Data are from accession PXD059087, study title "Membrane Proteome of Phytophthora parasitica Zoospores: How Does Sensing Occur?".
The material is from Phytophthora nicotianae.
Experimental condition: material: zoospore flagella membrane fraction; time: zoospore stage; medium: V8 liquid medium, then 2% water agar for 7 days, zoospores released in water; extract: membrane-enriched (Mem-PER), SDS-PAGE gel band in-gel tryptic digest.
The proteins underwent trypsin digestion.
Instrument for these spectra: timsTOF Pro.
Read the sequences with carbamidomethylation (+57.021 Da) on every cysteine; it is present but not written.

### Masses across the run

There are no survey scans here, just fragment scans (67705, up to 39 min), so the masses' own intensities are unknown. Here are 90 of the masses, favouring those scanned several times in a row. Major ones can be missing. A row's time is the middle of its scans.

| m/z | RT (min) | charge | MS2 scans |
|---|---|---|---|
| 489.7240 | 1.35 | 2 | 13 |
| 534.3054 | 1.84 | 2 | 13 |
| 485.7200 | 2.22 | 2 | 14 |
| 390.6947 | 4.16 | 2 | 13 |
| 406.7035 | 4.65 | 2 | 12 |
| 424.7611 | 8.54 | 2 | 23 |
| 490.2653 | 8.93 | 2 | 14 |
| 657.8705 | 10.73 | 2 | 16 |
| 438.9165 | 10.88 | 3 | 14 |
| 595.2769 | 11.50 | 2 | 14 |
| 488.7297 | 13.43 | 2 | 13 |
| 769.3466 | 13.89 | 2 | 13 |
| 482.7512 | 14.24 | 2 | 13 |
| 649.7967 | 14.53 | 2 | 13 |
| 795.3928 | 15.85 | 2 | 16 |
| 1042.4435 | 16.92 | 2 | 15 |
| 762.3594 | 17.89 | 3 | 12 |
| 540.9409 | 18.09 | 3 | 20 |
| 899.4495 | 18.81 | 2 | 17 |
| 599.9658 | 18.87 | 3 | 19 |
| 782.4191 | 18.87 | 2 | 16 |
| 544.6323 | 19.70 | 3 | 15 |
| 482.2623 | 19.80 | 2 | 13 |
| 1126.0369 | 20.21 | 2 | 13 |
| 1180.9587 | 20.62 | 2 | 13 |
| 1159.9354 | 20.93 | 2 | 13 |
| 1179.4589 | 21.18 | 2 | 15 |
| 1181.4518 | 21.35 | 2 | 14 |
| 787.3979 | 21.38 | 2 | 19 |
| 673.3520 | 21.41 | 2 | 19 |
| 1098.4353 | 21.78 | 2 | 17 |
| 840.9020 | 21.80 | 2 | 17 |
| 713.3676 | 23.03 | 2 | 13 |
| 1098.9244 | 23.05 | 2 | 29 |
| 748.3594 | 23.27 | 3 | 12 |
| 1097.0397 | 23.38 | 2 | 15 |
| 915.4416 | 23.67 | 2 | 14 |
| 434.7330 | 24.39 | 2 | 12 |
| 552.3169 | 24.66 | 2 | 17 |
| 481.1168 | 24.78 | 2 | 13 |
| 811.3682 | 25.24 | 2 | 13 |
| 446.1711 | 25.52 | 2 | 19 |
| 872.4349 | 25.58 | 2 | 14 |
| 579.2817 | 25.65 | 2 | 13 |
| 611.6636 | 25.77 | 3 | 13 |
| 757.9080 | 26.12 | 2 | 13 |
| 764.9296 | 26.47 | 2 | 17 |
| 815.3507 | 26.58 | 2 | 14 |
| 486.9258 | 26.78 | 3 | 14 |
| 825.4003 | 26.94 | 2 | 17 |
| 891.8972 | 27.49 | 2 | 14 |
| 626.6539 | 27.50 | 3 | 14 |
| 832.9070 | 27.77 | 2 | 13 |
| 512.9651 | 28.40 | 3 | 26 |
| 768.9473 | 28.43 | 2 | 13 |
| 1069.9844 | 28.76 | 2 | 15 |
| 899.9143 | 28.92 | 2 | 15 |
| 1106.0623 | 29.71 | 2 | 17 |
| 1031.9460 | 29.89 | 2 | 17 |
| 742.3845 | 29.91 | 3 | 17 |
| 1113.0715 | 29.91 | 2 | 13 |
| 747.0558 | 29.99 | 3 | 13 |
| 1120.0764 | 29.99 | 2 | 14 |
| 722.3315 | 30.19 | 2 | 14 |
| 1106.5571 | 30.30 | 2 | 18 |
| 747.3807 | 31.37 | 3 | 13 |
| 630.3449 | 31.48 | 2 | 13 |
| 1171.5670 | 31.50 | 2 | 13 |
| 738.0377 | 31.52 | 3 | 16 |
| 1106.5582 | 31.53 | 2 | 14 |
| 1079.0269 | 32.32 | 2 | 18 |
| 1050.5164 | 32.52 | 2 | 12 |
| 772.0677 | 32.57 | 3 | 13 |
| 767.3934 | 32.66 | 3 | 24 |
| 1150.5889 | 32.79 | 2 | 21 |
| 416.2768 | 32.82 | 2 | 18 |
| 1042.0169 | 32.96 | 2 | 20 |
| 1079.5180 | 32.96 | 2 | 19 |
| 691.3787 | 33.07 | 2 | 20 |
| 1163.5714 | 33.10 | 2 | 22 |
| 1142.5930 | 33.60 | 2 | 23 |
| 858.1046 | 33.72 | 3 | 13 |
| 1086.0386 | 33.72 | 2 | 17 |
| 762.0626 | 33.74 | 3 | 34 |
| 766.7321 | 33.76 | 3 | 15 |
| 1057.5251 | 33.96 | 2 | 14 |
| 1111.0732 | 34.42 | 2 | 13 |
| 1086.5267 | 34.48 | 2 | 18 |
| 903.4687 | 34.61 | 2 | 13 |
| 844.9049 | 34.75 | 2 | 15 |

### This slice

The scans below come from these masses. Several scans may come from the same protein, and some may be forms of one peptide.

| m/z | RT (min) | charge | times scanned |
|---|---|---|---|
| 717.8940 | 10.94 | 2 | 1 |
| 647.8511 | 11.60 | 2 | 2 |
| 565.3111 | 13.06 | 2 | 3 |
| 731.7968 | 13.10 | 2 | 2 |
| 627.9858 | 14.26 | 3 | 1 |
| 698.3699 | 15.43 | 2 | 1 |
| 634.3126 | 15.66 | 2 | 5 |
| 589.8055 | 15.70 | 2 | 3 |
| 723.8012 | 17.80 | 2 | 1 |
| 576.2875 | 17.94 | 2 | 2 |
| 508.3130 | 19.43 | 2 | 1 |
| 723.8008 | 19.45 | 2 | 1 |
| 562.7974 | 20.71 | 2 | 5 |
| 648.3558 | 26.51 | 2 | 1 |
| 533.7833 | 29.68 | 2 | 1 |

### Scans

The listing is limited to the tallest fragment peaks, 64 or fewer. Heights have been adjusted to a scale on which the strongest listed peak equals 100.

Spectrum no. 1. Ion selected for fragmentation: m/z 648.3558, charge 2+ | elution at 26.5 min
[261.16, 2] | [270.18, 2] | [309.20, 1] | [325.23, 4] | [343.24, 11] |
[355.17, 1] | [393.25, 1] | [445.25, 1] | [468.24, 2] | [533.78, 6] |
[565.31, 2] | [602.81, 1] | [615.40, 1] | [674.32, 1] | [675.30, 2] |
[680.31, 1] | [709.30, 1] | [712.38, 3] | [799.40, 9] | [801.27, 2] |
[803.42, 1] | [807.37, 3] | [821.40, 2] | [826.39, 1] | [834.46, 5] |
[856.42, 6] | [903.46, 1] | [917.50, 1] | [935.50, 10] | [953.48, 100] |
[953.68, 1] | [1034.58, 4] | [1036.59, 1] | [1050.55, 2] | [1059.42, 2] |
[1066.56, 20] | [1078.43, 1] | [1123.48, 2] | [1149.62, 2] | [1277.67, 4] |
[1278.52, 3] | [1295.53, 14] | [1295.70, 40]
Peaks accounted for: 393.25 [y(3)]; 565.31 [y(5)]; 712.38 [y(6)]; 799.40 [y(7)]; 856.42 [y(8)]; 953.48 [y(9)]; 1066.56 [y(10)]; 533.78 [y(10)++]; 343.24 [b(3)]; 903.46 [b(9)]; 468.24 [y(9)-H2O++]; 325.23 [b(3)-H2O]; 1295.70 [prec]
Ranking:
1) TKLPGSFGDFVK, very high, 99%
Source protein: Glutathione peroxidase (AM588_10000740, A0A0W8CKN0)

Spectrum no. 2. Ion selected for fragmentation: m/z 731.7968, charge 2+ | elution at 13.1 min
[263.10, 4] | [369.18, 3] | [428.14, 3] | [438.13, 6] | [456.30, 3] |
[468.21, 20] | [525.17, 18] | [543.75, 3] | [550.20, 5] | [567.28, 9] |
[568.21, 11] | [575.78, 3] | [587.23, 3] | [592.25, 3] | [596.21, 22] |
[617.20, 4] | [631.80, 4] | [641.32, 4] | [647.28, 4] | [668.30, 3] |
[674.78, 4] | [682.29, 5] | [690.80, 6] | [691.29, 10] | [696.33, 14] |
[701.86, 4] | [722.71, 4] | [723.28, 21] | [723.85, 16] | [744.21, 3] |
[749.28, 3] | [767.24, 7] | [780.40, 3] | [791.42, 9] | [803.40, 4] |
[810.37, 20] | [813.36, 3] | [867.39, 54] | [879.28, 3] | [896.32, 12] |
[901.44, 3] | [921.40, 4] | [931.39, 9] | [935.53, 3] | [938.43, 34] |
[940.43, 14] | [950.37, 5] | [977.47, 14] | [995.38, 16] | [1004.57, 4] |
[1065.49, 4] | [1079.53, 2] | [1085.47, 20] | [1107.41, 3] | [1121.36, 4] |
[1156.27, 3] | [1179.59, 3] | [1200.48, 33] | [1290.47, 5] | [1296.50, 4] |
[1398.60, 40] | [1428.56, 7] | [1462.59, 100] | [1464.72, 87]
Peaks accounted for: 468.21 [y(4)]; 567.28 [y(5)]; 696.33 [y(6)]; 810.37 [y(7)]; 867.39 [y(8)]; 938.43 [y(9)]; 1085.47 [y(10)]; 1200.48 [y(11)]; 263.10 [b(2)]; 525.17 [b(4)]; 596.21 [b(5)]; 896.32 [b(8)]; 995.38 [b(9)]; 803.40 [y(8)-CH4SO]; 921.40 [y(9)-NH3]; 879.28 [b(8)-NH3]; 931.39 [b(9)-CH4SO]; 568.21 [a(5)]; 723.28 [prec-NH3++]; 1462.59 [prec]
Ranking:
1) DFDM[+15.9949]AGNEVSM[+15.9949]SK, very high, 99%
Source protein: Glutathione peroxidase (AM588_10000740, A0A0W8CKN0)

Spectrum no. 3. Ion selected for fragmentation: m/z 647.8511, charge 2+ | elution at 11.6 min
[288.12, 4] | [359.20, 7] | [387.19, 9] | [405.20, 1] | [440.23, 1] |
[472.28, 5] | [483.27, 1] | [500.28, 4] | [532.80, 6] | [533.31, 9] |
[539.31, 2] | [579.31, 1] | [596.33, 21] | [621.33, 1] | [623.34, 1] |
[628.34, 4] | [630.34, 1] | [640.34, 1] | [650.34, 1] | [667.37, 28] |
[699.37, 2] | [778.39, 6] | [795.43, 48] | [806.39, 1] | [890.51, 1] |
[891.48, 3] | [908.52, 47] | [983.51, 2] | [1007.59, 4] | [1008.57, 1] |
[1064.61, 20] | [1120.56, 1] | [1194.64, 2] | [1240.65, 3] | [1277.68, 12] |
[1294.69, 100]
Peaks accounted for: 539.31 [y(4)]; 596.33 [y(5)]; 667.37 [y(6)]; 795.43 [y(7)]; 908.52 [y(8)]; 1007.59 [y(9)]; 1064.61 [y(10)]; 532.80 [y(10)++]; 288.12 [b(3)]; 387.19 [b(4)]; 500.28 [b(5)]; 628.34 [b(6)]; 699.37 [b(7)]; 579.31 [y(5)-NH3]; 650.34 [y(6)-NH3]; 891.48 [y(8)-NH3]; 359.20 [a(4)]; 472.28 [a(5)]; 1294.69 [prec]
Ranking:
1) TEGVIQAGNLHR, very high, 99%
Source protein: Glutathione peroxidase (AM588_10000740, A0A0W8CKN0)

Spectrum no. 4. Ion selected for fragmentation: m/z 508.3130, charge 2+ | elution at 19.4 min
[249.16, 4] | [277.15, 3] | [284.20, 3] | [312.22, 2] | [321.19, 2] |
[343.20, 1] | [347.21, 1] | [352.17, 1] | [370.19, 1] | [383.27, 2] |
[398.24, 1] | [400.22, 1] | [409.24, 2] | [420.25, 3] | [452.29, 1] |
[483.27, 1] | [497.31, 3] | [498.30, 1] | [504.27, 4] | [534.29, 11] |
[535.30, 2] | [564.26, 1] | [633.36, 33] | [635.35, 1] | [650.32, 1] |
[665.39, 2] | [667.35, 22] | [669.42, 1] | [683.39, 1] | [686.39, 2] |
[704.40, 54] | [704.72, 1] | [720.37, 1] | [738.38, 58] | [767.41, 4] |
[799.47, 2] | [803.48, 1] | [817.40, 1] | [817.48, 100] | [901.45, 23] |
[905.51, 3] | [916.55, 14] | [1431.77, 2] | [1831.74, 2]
Peaks accounted for: 420.25 [y(4)]; 534.29 [y(5)]; 633.36 [y(6)]; 704.40 [y(7)]; 817.48 [y(8)]; 409.24 [y(8)++]; 916.55 [y(9)]; 383.27 [b(4)]; 686.39 [y(7)-H2O]; 799.47 [y(8)-H2O]; 284.20 [internal-VLA]; 398.24 [internal-LAVN]; 400.22 [internal-VNVS]
Ranking:
1) VVLAVNVSSK, very high, 99%
Source protein: Glutathione peroxidase (AM588_10000740, A0A0W8CKN0)

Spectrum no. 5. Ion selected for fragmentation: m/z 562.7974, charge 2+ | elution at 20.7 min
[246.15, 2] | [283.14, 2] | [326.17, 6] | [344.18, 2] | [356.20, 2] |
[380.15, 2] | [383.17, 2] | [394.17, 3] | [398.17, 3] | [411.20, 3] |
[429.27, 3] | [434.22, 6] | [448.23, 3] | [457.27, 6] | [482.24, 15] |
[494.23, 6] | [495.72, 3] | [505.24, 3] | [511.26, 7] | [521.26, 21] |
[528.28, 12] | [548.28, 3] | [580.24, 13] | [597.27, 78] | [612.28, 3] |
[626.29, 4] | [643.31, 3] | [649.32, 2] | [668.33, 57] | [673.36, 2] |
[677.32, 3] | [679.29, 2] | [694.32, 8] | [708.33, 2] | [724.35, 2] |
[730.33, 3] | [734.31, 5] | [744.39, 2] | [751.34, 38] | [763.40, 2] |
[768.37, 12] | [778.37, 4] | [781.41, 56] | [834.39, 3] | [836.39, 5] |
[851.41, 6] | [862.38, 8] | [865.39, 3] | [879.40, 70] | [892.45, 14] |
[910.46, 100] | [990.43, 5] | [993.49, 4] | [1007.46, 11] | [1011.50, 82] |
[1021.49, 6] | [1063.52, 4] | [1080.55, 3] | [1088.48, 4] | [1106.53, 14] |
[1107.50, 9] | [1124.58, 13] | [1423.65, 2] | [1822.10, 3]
Peaks accounted for: 434.22 [y(4)]; 521.26 [y(5)]; 668.33 [y(6)]; 781.41 [y(7)]; 910.46 [y(8)]; 1011.50 [y(9)]; 344.18 [b(3)]; 457.27 [b(4)]; 763.40 [y(7)-H2O]; 892.45 [y(8)-H2O]; 993.49 [y(9)-H2O]; 326.17 [b(3)-H2O]; 673.36 [b(6)-H2O]; 744.39 [b(7)-H2O]; 429.27 [a(4)]; 1124.58 [prec]
Ranking:
1) ITEIFSAESK, very high, 99%
Source protein: Glutathione peroxidase (AM588_10000740, A0A0W8CKN0)

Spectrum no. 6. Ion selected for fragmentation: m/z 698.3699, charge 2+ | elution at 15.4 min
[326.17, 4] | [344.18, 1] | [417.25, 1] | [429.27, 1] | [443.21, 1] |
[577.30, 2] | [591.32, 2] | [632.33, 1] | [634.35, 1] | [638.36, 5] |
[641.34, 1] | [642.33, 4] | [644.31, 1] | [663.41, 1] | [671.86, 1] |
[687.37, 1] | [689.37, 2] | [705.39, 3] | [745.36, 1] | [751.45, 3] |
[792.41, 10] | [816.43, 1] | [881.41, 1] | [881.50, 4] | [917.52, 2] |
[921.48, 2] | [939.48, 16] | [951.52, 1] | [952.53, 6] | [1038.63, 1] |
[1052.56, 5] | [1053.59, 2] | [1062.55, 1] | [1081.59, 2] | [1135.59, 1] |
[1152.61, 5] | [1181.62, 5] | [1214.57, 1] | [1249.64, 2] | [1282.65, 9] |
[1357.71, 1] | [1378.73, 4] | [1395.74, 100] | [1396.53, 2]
Peaks accounted for: 634.35 [y(5)]; 705.39 [y(6)]; 792.41 [y(7)]; 939.48 [y(8)]; 1052.56 [y(9)]; 1181.62 [y(10)]; 591.32 [y(10)++]; 1282.65 [y(11)]; 344.18 [b(3)]; 1249.64 [b(11)]; 687.37 [y(6)-H2O]; 921.48 [y(8)-H2O]; 326.17 [b(3)-H2O]; 689.37 [prec-H2O++]; 1395.74 [prec]
Ranking:
1) ITEIFSAE[+14.0157]SKEK, very low, 35%
2) ITEIFSAESKE[+14.0157]K, very low, 35%
3) ITEIFSAESK[+14.0157]EK, very low, 20%
Too few site-determining ions to place the modification firmly.
Source protein: Glutathione peroxidase (AM588_10000740, A0A0W8CKN0)

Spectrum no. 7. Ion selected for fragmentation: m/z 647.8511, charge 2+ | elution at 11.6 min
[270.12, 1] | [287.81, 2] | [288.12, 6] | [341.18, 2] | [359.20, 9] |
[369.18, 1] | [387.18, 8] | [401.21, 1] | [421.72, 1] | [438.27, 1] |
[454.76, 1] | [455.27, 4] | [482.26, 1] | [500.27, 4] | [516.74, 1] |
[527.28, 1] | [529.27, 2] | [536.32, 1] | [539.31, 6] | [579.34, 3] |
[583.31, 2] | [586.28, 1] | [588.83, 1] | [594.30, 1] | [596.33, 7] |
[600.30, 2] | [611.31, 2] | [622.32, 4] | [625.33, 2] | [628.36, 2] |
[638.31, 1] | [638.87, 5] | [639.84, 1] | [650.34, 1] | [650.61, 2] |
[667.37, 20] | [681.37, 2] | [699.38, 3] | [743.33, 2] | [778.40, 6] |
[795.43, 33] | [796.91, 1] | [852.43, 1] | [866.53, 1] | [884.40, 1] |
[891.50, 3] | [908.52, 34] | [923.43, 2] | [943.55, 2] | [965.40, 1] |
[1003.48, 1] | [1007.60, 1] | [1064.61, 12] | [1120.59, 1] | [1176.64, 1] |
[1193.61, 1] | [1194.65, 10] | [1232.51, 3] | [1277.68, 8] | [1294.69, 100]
The same precursor as scan 3 and at about the same time. Recurring here: that scan's b(7), y(4), y(5), y(6), y(7), y(8), y(9) and y(10).
Peaks accounted for: 539.31 [y(4)]; 596.33 [y(5)]; 667.37 [y(6)]; 795.43 [y(7)]; 908.52 [y(8)]; 454.76 [y(8)++]; 1007.60 [y(9)]; 1064.61 [y(10)]; 288.12 [b(3)]; 387.18 [b(4)]; 500.27 [b(5)]; 699.38 [b(7)]; 1120.59 [b(11)]; 650.34 [y(6)-NH3]; 778.40 [y(7)-NH3]; 891.50 [y(8)-NH3]; 369.18 [b(4)-H2O]; 482.26 [b(5)-H2O]; 611.31 [b(6)-NH3]; 681.37 [b(7)-H2O]; 852.43 [b(9)-H2O]; 359.20 [a(4)]; 1294.69 [prec]
Ranking:
1) TEGVIQAGNLHR, very high, 99%
Source protein: Glutathione peroxidase (AM588_10000740, A0A0W8CKN0)

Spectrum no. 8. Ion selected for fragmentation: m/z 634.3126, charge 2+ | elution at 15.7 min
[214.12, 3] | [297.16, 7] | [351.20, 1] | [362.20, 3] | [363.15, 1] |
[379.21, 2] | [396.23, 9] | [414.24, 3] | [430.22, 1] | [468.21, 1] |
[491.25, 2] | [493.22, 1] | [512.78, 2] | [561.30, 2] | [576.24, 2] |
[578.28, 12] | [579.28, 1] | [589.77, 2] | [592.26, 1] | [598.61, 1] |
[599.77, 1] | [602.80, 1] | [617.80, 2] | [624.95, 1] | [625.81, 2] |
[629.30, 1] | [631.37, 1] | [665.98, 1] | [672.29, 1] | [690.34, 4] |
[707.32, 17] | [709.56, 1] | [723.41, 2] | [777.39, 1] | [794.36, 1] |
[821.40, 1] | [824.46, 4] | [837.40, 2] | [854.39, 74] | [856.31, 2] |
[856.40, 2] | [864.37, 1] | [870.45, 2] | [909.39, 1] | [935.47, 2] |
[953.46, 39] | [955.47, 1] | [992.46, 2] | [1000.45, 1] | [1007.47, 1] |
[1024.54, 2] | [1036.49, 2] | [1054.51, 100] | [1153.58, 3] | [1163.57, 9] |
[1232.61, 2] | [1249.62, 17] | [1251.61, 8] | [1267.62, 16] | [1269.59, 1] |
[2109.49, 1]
Peaks accounted for: 362.20 [y(3)]; 491.25 [y(4)]; 578.28 [y(5)]; 707.32 [y(6)]; 854.39 [y(7)]; 953.46 [y(8)]; 1054.51 [y(9)]; 1153.58 [y(10)]; 414.24 [b(4)]; 561.30 [b(5)]; 690.34 [b(6)]; 777.39 [b(7)]; 1007.47 [b(9)]; 1036.49 [y(9)-H2O]; 297.16 [b(3)-H2O]; 396.23 [b(4)-H2O]; 1267.62 [prec]
Ranking:
1) NVTVFESETNK, very high, 99%
Source protein: Glutathione peroxidase (AM588_10000740, A0A0W8CKN0)

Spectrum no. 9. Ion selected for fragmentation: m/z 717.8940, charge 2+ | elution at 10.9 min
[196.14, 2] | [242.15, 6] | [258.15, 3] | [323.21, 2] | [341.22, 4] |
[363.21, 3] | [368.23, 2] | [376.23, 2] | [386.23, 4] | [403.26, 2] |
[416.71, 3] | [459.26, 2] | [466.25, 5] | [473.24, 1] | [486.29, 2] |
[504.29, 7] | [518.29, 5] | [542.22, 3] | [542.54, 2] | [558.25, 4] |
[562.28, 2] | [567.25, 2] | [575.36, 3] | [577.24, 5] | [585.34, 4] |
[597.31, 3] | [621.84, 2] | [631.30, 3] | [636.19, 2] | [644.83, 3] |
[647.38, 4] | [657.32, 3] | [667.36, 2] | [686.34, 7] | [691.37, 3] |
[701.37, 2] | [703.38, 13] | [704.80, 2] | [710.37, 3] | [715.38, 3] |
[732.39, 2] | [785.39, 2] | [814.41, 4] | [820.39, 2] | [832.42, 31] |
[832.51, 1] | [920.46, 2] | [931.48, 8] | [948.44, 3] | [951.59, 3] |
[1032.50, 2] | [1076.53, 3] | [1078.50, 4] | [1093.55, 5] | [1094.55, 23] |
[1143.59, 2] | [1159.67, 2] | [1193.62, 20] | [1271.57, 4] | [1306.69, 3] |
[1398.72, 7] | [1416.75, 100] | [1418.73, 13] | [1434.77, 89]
Peaks accounted for: 403.26 [y(3)]; 518.29 [y(4)]; 703.38 [y(6)]; 832.42 [y(7)]; 416.71 [y(7)++]; 931.48 [y(8)]; 466.25 [y(8)++]; 1094.55 [y(9)]; 1193.62 [y(10)]; 597.31 [y(10)++]; 1306.69 [y(11)]; 242.15 [b(2)]; 341.22 [b(3)]; 504.29 [b(4)]; 732.39 [b(6)]; 1032.50 [b(9)]; 644.83 [b(11)++]; 686.34 [y(6)-NH3]; 814.41 [y(7)-H2O]; 1076.53 [y(9)-H2O]; 323.21 [b(3)-H2O]; 585.34 [b(5)-H2O]; 715.38 [b(6)-NH3]; 1143.59 [b(10)-NH3]; 1434.77 [prec]; 376.23 [internal-LVY]
Ranking:
1) QLVYVEANDKQK, high, 90%
Source protein: Glutathione peroxidase (AM588_10000740, A0A0W8CKN0)

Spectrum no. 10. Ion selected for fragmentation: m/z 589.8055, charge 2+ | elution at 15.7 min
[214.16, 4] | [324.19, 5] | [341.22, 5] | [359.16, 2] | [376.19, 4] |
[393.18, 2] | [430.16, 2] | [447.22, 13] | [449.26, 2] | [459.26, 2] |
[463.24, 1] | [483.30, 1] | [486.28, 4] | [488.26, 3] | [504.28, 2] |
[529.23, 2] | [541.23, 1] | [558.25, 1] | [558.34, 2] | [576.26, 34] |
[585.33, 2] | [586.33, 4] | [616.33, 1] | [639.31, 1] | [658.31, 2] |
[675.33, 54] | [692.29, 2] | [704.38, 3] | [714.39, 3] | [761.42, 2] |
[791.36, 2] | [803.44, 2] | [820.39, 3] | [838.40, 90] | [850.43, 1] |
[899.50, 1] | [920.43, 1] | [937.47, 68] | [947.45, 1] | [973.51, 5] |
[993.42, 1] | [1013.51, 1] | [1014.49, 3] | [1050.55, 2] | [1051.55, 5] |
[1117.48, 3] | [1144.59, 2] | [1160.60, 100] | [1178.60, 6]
Peaks accounted for: 376.19 [y(3)]; 447.22 [y(4)]; 576.26 [y(5)]; 675.33 [y(6)]; 838.40 [y(7)]; 937.47 [y(8)]; 1050.55 [y(9)]; 341.22 [b(3)]; 504.28 [b(4)]; 803.44 [b(7)]; 359.16 [y(3)-NH3]; 558.25 [y(5)-H2O]; 658.31 [y(6)-NH3]; 820.39 [y(7)-H2O]; 920.43 [y(8)-NH3]; 324.19 [b(3)-NH3]; 486.28 [b(4)-H2O]; 586.33 [b(5)-NH3]; 714.39 [b(6)-H2O]; 1014.49 [b(9)-H2O]; 214.16 [a(2)]; 1178.60 [prec]; 430.16 [internal-EAND]
Ranking:
1) QLVYVEANDK, very high, 99%
Source protein: Glutathione peroxidase (AM588_10000740, A0A0W8CKN0)

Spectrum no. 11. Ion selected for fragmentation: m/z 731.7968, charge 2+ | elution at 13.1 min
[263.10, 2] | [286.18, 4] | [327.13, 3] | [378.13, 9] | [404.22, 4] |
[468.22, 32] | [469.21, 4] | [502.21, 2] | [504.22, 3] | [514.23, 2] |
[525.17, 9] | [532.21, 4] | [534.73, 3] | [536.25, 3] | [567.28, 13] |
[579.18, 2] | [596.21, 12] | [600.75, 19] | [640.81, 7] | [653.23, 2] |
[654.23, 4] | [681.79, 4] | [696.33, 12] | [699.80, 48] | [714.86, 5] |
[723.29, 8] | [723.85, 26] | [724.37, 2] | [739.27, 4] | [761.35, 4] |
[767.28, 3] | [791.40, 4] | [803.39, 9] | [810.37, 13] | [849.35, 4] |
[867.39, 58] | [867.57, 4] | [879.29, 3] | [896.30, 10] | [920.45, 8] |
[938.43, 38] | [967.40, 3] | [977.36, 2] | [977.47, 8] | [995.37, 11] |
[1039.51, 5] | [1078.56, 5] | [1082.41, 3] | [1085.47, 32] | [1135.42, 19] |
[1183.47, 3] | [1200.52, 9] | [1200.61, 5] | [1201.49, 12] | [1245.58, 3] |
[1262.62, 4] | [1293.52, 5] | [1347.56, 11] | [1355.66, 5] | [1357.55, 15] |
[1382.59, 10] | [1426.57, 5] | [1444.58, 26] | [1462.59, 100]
The same precursor as scan 2 and at about the same time. Shared peaks include that scan's b(9), y(4), y(5), y(6), y(7), y(8), y(9) and y(10).
Peaks accounted for: 468.22 [y(4)]; 567.28 [y(5)]; 696.33 [y(6)]; 810.37 [y(7)]; 867.39 [y(8)]; 938.43 [y(9)]; 1085.47 [y(10)]; 1200.52 [y(11)]; 600.75 [y(11)++]; 1347.56 [y(12)]; 263.10 [b(2)]; 378.13 [b(3)]; 525.17 [b(4)]; 596.21 [b(5)]; 653.23 [b(6)]; 767.28 [b(7)]; 896.30 [b(8)]; 995.37 [b(9)]; 1082.41 [b(10)]; 404.22 [y(4)-CH4SO]; 803.39 [y(8)-CH4SO]; 534.73 [y(10)-NH3++]; 1183.47 [y(11)-NH3]; 532.21 [b(5)-CH4SO]; 879.29 [b(8)-NH3]; 977.36 [b(9)-H2O]; 739.27 [a(7)]; 699.80 [prec-CH4SO++]; 723.29 [prec-NH3++]; 1462.59 [prec]
Ranking:
1) DFDM[+15.9949]AGNEVSM[+15.9949]SK, very high, 99%
Source protein: Glutathione peroxidase (AM588_10000740, A0A0W8CKN0)

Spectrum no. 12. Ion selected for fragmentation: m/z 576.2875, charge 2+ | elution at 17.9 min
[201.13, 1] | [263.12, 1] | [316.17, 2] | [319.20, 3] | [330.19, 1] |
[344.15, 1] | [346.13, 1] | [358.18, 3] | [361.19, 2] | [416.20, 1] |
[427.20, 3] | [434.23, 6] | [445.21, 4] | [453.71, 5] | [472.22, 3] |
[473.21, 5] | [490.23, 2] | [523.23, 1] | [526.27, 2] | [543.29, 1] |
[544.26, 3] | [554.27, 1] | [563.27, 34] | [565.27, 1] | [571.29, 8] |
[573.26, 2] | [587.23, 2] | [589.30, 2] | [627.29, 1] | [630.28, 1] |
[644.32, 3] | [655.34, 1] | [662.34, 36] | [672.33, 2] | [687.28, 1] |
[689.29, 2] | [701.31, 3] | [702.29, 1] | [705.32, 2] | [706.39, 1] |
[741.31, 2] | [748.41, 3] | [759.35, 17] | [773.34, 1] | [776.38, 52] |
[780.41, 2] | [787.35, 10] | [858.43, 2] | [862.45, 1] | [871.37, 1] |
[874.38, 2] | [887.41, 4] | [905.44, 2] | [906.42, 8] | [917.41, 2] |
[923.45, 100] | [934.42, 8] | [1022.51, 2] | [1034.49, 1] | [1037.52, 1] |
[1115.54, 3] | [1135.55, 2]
Peaks accounted for: 319.20 [y(3)]; 434.23 [y(4)]; 563.27 [y(5)]; 662.34 [y(6)]; 776.38 [y(7)]; 923.45 [y(8)]; 1022.51 [y(9)]; 490.23 [b(4)]; 589.30 [b(5)]; 934.42 [b(8)]; 644.32 [y(6)-H2O]; 759.35 [y(7)-NH3]; 905.44 [y(8)-H2O]; 906.42 [y(8)-NH3]; 453.71 [y(8)-NH3++]; 358.18 [b(3)-H2O]; 472.22 [b(4)-H2O]; 473.21 [b(4)-NH3]; 571.29 [b(5)-H2O]; 701.31 [b(6)-NH3]; 346.13 [internal-EDT]
Ranking:
1) EVFNVEDTAK, very high, 99%
Source protein: Glutathione peroxidase (AM588_10000740, A0A0W8CKN0)

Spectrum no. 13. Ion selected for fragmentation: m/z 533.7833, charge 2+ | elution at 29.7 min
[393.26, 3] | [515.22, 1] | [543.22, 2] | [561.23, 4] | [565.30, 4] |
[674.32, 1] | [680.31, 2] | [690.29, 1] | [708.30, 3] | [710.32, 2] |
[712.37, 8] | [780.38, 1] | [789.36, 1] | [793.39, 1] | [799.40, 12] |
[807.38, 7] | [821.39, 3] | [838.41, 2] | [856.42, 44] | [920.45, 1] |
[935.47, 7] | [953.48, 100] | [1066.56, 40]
Compared with scan 1, this peptide measures about 229.14 Da lighter. Shared peaks include scan 1's y(3), y(5), y(6), y(7), y(8) and y(9). Shifted by that mass: scan 1's b(9) to 674.32 (b(7) here).
Peaks accounted for: 393.26 [y(3)]; 565.30 [y(5)]; 712.37 [y(6)]; 799.40 [y(7)]; 856.42 [y(8)]; 953.48 [y(9)]; 674.32 [b(7)]; 821.39 [b(8)]; 920.45 [b(9)]; 838.41 [y(8)-H2O]; 935.47 [y(9)-H2O]; 793.39 [a(8)]; 1066.56 [prec]; 561.23 [internal-PGSFGD]
Ranking:
1) LPGSFGDFVK, very high, 99%
Source protein: Glutathione peroxidase (AM588_10000740, A0A0W8CKN0)

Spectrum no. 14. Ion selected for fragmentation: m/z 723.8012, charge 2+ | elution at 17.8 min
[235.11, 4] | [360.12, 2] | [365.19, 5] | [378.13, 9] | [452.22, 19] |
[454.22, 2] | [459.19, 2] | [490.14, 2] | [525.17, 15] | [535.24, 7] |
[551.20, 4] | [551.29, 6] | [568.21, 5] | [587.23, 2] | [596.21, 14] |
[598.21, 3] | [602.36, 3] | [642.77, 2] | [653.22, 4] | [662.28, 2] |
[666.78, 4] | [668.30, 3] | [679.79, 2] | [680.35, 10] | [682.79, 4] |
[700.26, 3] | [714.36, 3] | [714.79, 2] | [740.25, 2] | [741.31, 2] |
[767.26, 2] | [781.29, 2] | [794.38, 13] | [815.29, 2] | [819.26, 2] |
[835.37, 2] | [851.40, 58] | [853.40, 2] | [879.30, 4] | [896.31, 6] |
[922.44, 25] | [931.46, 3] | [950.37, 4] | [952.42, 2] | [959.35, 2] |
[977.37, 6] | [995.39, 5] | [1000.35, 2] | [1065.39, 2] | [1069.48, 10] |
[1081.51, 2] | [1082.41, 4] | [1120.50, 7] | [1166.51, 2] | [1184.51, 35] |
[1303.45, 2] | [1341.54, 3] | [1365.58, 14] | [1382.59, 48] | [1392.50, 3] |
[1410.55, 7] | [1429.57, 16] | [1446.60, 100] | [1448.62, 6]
Compared with scan 2, this peptide measures about 15.99 Da lighter. Recurring here: scan 2's b(4), b(5), b(8) and b(9). Moved by the same mass: scan 2's y(4) to 452.22, y(5) to 551.29, y(7) to 794.38, y(8) to 851.40, y(9) to 922.44.
Peaks accounted for: 365.19 [y(3)]; 452.22 [y(4)]; 551.29 [y(5)]; 794.38 [y(7)]; 851.40 [y(8)]; 922.44 [y(9)]; 1069.48 [y(10)]; 535.24 [y(10)++]; 1184.51 [y(11)]; 378.13 [b(3)]; 525.17 [b(4)]; 596.21 [b(5)]; 653.22 [b(6)]; 767.26 [b(7)]; 896.31 [b(8)]; 995.39 [b(9)]; 1082.41 [b(10)]; 1120.50 [y(11)-CH4SO]; 1166.51 [y(11)-H2O]; 360.12 [b(3)-H2O]; 879.30 [b(8)-NH3]; 977.37 [b(9)-H2O]; 1065.39 [b(10)-NH3]; 235.11 [a(2)]; 568.21 [a(5)]; 714.79 [prec-H2O++]; 1446.60 [prec]
Ranking:
1) DFDM[+15.9949]AGNEVSMSK, very high, 99%
Source protein: Glutathione peroxidase (AM588_10000740, A0A0W8CKN0)

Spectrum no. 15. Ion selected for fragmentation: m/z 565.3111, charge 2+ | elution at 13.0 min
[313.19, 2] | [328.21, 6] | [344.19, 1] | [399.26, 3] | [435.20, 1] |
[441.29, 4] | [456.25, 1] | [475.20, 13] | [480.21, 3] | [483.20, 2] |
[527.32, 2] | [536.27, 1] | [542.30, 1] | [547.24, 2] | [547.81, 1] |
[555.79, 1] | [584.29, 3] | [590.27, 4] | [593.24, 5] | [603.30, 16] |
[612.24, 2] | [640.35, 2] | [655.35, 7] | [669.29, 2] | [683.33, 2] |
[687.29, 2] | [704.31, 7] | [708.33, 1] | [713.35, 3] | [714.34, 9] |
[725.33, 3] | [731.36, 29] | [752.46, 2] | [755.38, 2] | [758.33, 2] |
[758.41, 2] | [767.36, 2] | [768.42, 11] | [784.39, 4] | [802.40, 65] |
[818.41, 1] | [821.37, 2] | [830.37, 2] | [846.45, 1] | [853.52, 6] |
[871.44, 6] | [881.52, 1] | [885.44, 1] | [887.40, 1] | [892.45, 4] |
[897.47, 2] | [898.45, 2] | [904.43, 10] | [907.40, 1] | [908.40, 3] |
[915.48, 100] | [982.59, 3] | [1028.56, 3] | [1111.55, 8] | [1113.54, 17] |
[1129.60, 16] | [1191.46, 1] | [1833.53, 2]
Peaks accounted for: 475.20 [y(4)]; 603.30 [y(5)]; 731.36 [y(6)]; 802.40 [y(7)]; 915.48 [y(8)]; 1028.56 [y(9)]; 399.26 [b(4)]; 527.32 [b(5)]; 328.21 [b(6)++]; 853.52 [b(8)]; 713.35 [y(6)-H2O]; 714.34 [y(6)-NH3]; 784.39 [y(7)-H2O]; 897.47 [y(8)-H2O]; 898.45 [y(8)-NH3]; 313.19 [internal-LAQ]; 441.29 [internal-LAQK]
Ranking:
1) TLLAQKPTEE, very high, 99%
Source protein: Glutathione peroxidase (AM588_10000740, A0A0W8CKN0)

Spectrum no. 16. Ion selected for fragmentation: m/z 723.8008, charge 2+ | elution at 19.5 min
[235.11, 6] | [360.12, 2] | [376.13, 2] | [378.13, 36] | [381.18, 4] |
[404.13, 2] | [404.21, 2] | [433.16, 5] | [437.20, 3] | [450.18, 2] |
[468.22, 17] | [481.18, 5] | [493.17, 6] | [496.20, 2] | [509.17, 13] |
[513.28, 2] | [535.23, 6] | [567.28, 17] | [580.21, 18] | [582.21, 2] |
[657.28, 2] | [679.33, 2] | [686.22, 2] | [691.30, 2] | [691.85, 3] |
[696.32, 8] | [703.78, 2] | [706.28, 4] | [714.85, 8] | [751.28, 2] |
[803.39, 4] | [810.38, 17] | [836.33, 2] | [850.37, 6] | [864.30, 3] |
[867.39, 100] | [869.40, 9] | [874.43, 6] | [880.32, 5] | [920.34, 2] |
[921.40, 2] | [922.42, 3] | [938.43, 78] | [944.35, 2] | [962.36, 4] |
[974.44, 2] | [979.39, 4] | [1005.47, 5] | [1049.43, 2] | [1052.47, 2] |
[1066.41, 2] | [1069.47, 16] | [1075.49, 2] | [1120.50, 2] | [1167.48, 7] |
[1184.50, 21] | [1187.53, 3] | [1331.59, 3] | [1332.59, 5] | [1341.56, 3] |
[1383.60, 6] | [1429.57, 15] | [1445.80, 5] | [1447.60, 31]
Same precursor as scan 14, but 2 min later. A modification may sit on another residue here, which would move the fragments between the two sites. Recurring here: scan 14's b(3), y(10), y(10)++ and y(11).
Peaks accounted for: 381.18 [y(3)]; 468.22 [y(4)]; 567.28 [y(5)]; 696.32 [y(6)]; 810.38 [y(7)]; 867.39 [y(8)]; 938.43 [y(9)]; 1069.47 [y(10)]; 535.23 [y(10)++]; 1184.50 [y(11)]; 378.13 [b(3)]; 509.17 [b(4)]; 580.21 [b(5)]; 751.28 [b(7)]; 880.32 [b(8)]; 979.39 [b(9)]; 1066.41 [b(10)]; 404.21 [y(4)-CH4SO]; 803.39 [y(8)-CH4SO]; 850.37 [y(8)-NH3]; 874.43 [y(9)-CH4SO]; 921.40 [y(9)-NH3]; 1005.47 [y(10)-CH4SO]; 1120.50 [y(11)-CH4SO]; 1167.48 [y(11)-NH3]; 657.28 [y(12)-H2O++]; 360.12 [b(3)-H2O]; 962.36 [b(9)-NH3]; 235.11 [a(2)]; 481.18 [a(4)]
Ranking:
1) DFDMAGNEVSM[+15.9949]SK, very high, 99%
Source protein: Glutathione peroxidase (AM588_10000740, A0A0W8CKN0)

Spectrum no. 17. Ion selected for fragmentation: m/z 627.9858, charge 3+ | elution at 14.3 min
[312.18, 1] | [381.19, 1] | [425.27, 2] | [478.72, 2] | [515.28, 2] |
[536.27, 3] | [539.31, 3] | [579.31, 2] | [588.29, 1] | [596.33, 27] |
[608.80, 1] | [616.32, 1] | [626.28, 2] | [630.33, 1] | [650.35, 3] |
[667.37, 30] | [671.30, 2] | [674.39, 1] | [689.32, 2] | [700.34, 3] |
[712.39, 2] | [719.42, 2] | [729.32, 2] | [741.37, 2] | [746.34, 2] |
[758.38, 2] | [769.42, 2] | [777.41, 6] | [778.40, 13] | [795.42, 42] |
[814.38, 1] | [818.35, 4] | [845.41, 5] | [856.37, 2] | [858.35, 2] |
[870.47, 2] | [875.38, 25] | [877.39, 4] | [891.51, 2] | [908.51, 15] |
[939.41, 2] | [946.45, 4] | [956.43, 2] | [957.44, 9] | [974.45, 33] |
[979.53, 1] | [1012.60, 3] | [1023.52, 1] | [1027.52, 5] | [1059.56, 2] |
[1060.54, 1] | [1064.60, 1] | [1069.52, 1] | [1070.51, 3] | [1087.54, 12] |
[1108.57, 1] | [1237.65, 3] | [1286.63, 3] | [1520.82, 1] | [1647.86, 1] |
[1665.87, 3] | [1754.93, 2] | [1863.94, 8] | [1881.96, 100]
Compared with scan 3, the neutral mass is about 587.25 Da heavier. The peaks in common include scan 3's y(4), y(5), y(6), y(7), y(8) and y(10). Moved by the same mass: that scan's b(3) to 875.38 (b(8) here), b(4) to 974.45 (b(9) here), b(5) to 1087.54 (b(10) here), b(7) to 1286.63 (b(12) here).
Peaks accounted for: 312.18 [y(2)]; 425.27 [y(3)]; 539.31 [y(4)]; 596.33 [y(5)]; 667.37 [y(6)]; 795.42 [y(7)]; 908.51 [y(8)]; 1064.60 [y(10)]; 1665.87 [y(15)]; 689.32 [b(6)]; 818.35 [b(7)]; 875.38 [b(8)]; 974.45 [b(9)]; 1087.54 [b(10)]; 1286.63 [b(12)]; 579.31 [y(5)-NH3]; 778.40 [y(7)-NH3]; 1647.86 [y(15)-H2O]; 671.30 [b(6)-H2O]; 858.35 [b(8)-NH3]; 956.43 [b(9)-H2O]; 478.72 [b(9)-H2O++]; 1069.52 [b(10)-H2O]; 1070.51 [b(10)-NH3]; 845.41 [b(16)-H2O++]; 946.45 [a(9)]; 1881.96 [prec]
Ranking:
1) [+42.0106]-SSENKTEGVIQAGNLHR, very high, 99%
Source protein: Glutathione peroxidase (AM588_10000740, A0A0W8CKN0)
Likely co-fragmented peptide: KVTINYPYEK, charge 2, m/z 627.84; its peaks: 536.27 [y(4)]; 979.53 [b(8)]; 1027.52 [y(8)]; 1108.57 [b(9)]

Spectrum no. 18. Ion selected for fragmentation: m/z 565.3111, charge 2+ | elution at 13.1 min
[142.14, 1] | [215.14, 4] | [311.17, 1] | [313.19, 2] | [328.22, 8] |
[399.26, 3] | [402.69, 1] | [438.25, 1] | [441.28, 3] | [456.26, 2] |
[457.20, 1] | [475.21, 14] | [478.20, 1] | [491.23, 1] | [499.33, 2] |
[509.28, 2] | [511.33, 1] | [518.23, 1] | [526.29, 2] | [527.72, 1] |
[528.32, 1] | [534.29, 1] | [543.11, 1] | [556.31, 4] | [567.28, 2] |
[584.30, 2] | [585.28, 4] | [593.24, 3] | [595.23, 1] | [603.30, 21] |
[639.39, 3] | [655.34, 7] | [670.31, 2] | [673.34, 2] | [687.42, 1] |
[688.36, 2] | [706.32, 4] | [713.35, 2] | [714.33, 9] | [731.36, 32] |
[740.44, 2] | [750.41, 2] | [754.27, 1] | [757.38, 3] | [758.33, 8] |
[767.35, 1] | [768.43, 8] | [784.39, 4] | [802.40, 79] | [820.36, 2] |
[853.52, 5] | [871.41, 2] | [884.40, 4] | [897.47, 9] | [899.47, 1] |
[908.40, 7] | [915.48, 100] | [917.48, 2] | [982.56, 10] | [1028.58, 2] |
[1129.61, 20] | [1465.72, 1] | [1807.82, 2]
Same precursor as scan 15 and at about the same time. Recurring here: that scan's b(4), b(8), y(4), y(5), y(6), y(7), y(8) and y(9).
Peaks accounted for: 475.21 [y(4)]; 603.30 [y(5)]; 731.36 [y(6)]; 802.40 [y(7)]; 915.48 [y(8)]; 1028.58 [y(9)]; 215.14 [b(2)]; 399.26 [b(4)]; 853.52 [b(8)]; 982.56 [b(9)]; 457.20 [y(4)-H2O]; 585.28 [y(5)-H2O]; 713.35 [y(6)-H2O]; 714.33 [y(6)-NH3]; 784.39 [y(7)-H2O]; 897.47 [y(8)-H2O]; 556.31 [prec-H2O++]; 1129.61 [prec]; 313.19 [internal-LAQ]; 441.28 [internal-LAQK]
Ranking:
1) TLLAQKPTEE, very high, 99%
Source protein: Glutathione peroxidase (AM588_10000740, A0A0W8CKN0)

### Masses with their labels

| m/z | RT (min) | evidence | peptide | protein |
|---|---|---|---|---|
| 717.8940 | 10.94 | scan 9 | QLVYVEANDKQK | Glutathione peroxidase (A0A0W8CKN0) |
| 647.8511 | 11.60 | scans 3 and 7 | TEGVIQAGNLHR | Glutathione peroxidase (A0A0W8CKN0) |
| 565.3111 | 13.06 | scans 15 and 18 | TLLAQKPTEE | Glutathione peroxidase (A0A0W8CKN0) |
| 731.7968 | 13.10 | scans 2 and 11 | DFDM[+15.9949]AGNEVSM[+15.9949]SK | Glutathione peroxidase (A0A0W8CKN0) |
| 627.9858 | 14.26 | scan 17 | [+42.0106]-SSENKTEGVIQAGNLHR | Glutathione peroxidase (A0A0W8CKN0) |
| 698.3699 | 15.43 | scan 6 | ITEIFSAE[+14.0157]SKEK (site uncertain) | Glutathione peroxidase (A0A0W8CKN0) |
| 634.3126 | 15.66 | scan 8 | NVTVFESETNK | Glutathione peroxidase (A0A0W8CKN0) |
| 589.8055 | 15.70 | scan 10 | QLVYVEANDK | Glutathione peroxidase (A0A0W8CKN0) |
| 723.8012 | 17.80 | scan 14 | DFDM[+15.9949]AGNEVSMSK | Glutathione peroxidase (A0A0W8CKN0) |
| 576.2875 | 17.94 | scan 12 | EVFNVEDTAK | Glutathione peroxidase (A0A0W8CKN0) |
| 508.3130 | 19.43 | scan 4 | VVLAVNVSSK | Glutathione peroxidase (A0A0W8CKN0) |
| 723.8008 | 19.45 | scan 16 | DFDMAGNEVSM[+15.9949]SK | Glutathione peroxidase (A0A0W8CKN0) |
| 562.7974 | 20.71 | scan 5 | ITEIFSAESK | Glutathione peroxidase (A0A0W8CKN0) |
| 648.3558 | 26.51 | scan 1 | TKLPGSFGDFVK | Glutathione peroxidase (A0A0W8CKN0) |
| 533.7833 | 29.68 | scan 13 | LPGSFGDFVK | Glutathione peroxidase (A0A0W8CKN0) |

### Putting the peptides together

- Scans 1, 2, 3, 4, 5, 6, 7, 8, 9, 10, 11, 12, 13, 14, 15, 16, 17 and 18: 13 peptides of Glutathione peroxidase (AM588_10000740, A0A0W8CKN0). These scans cover residues 2-18, 32-54, 86-97, 114-123, 132-144, 149-158, 235-246 and 279-288 of its 288 residues.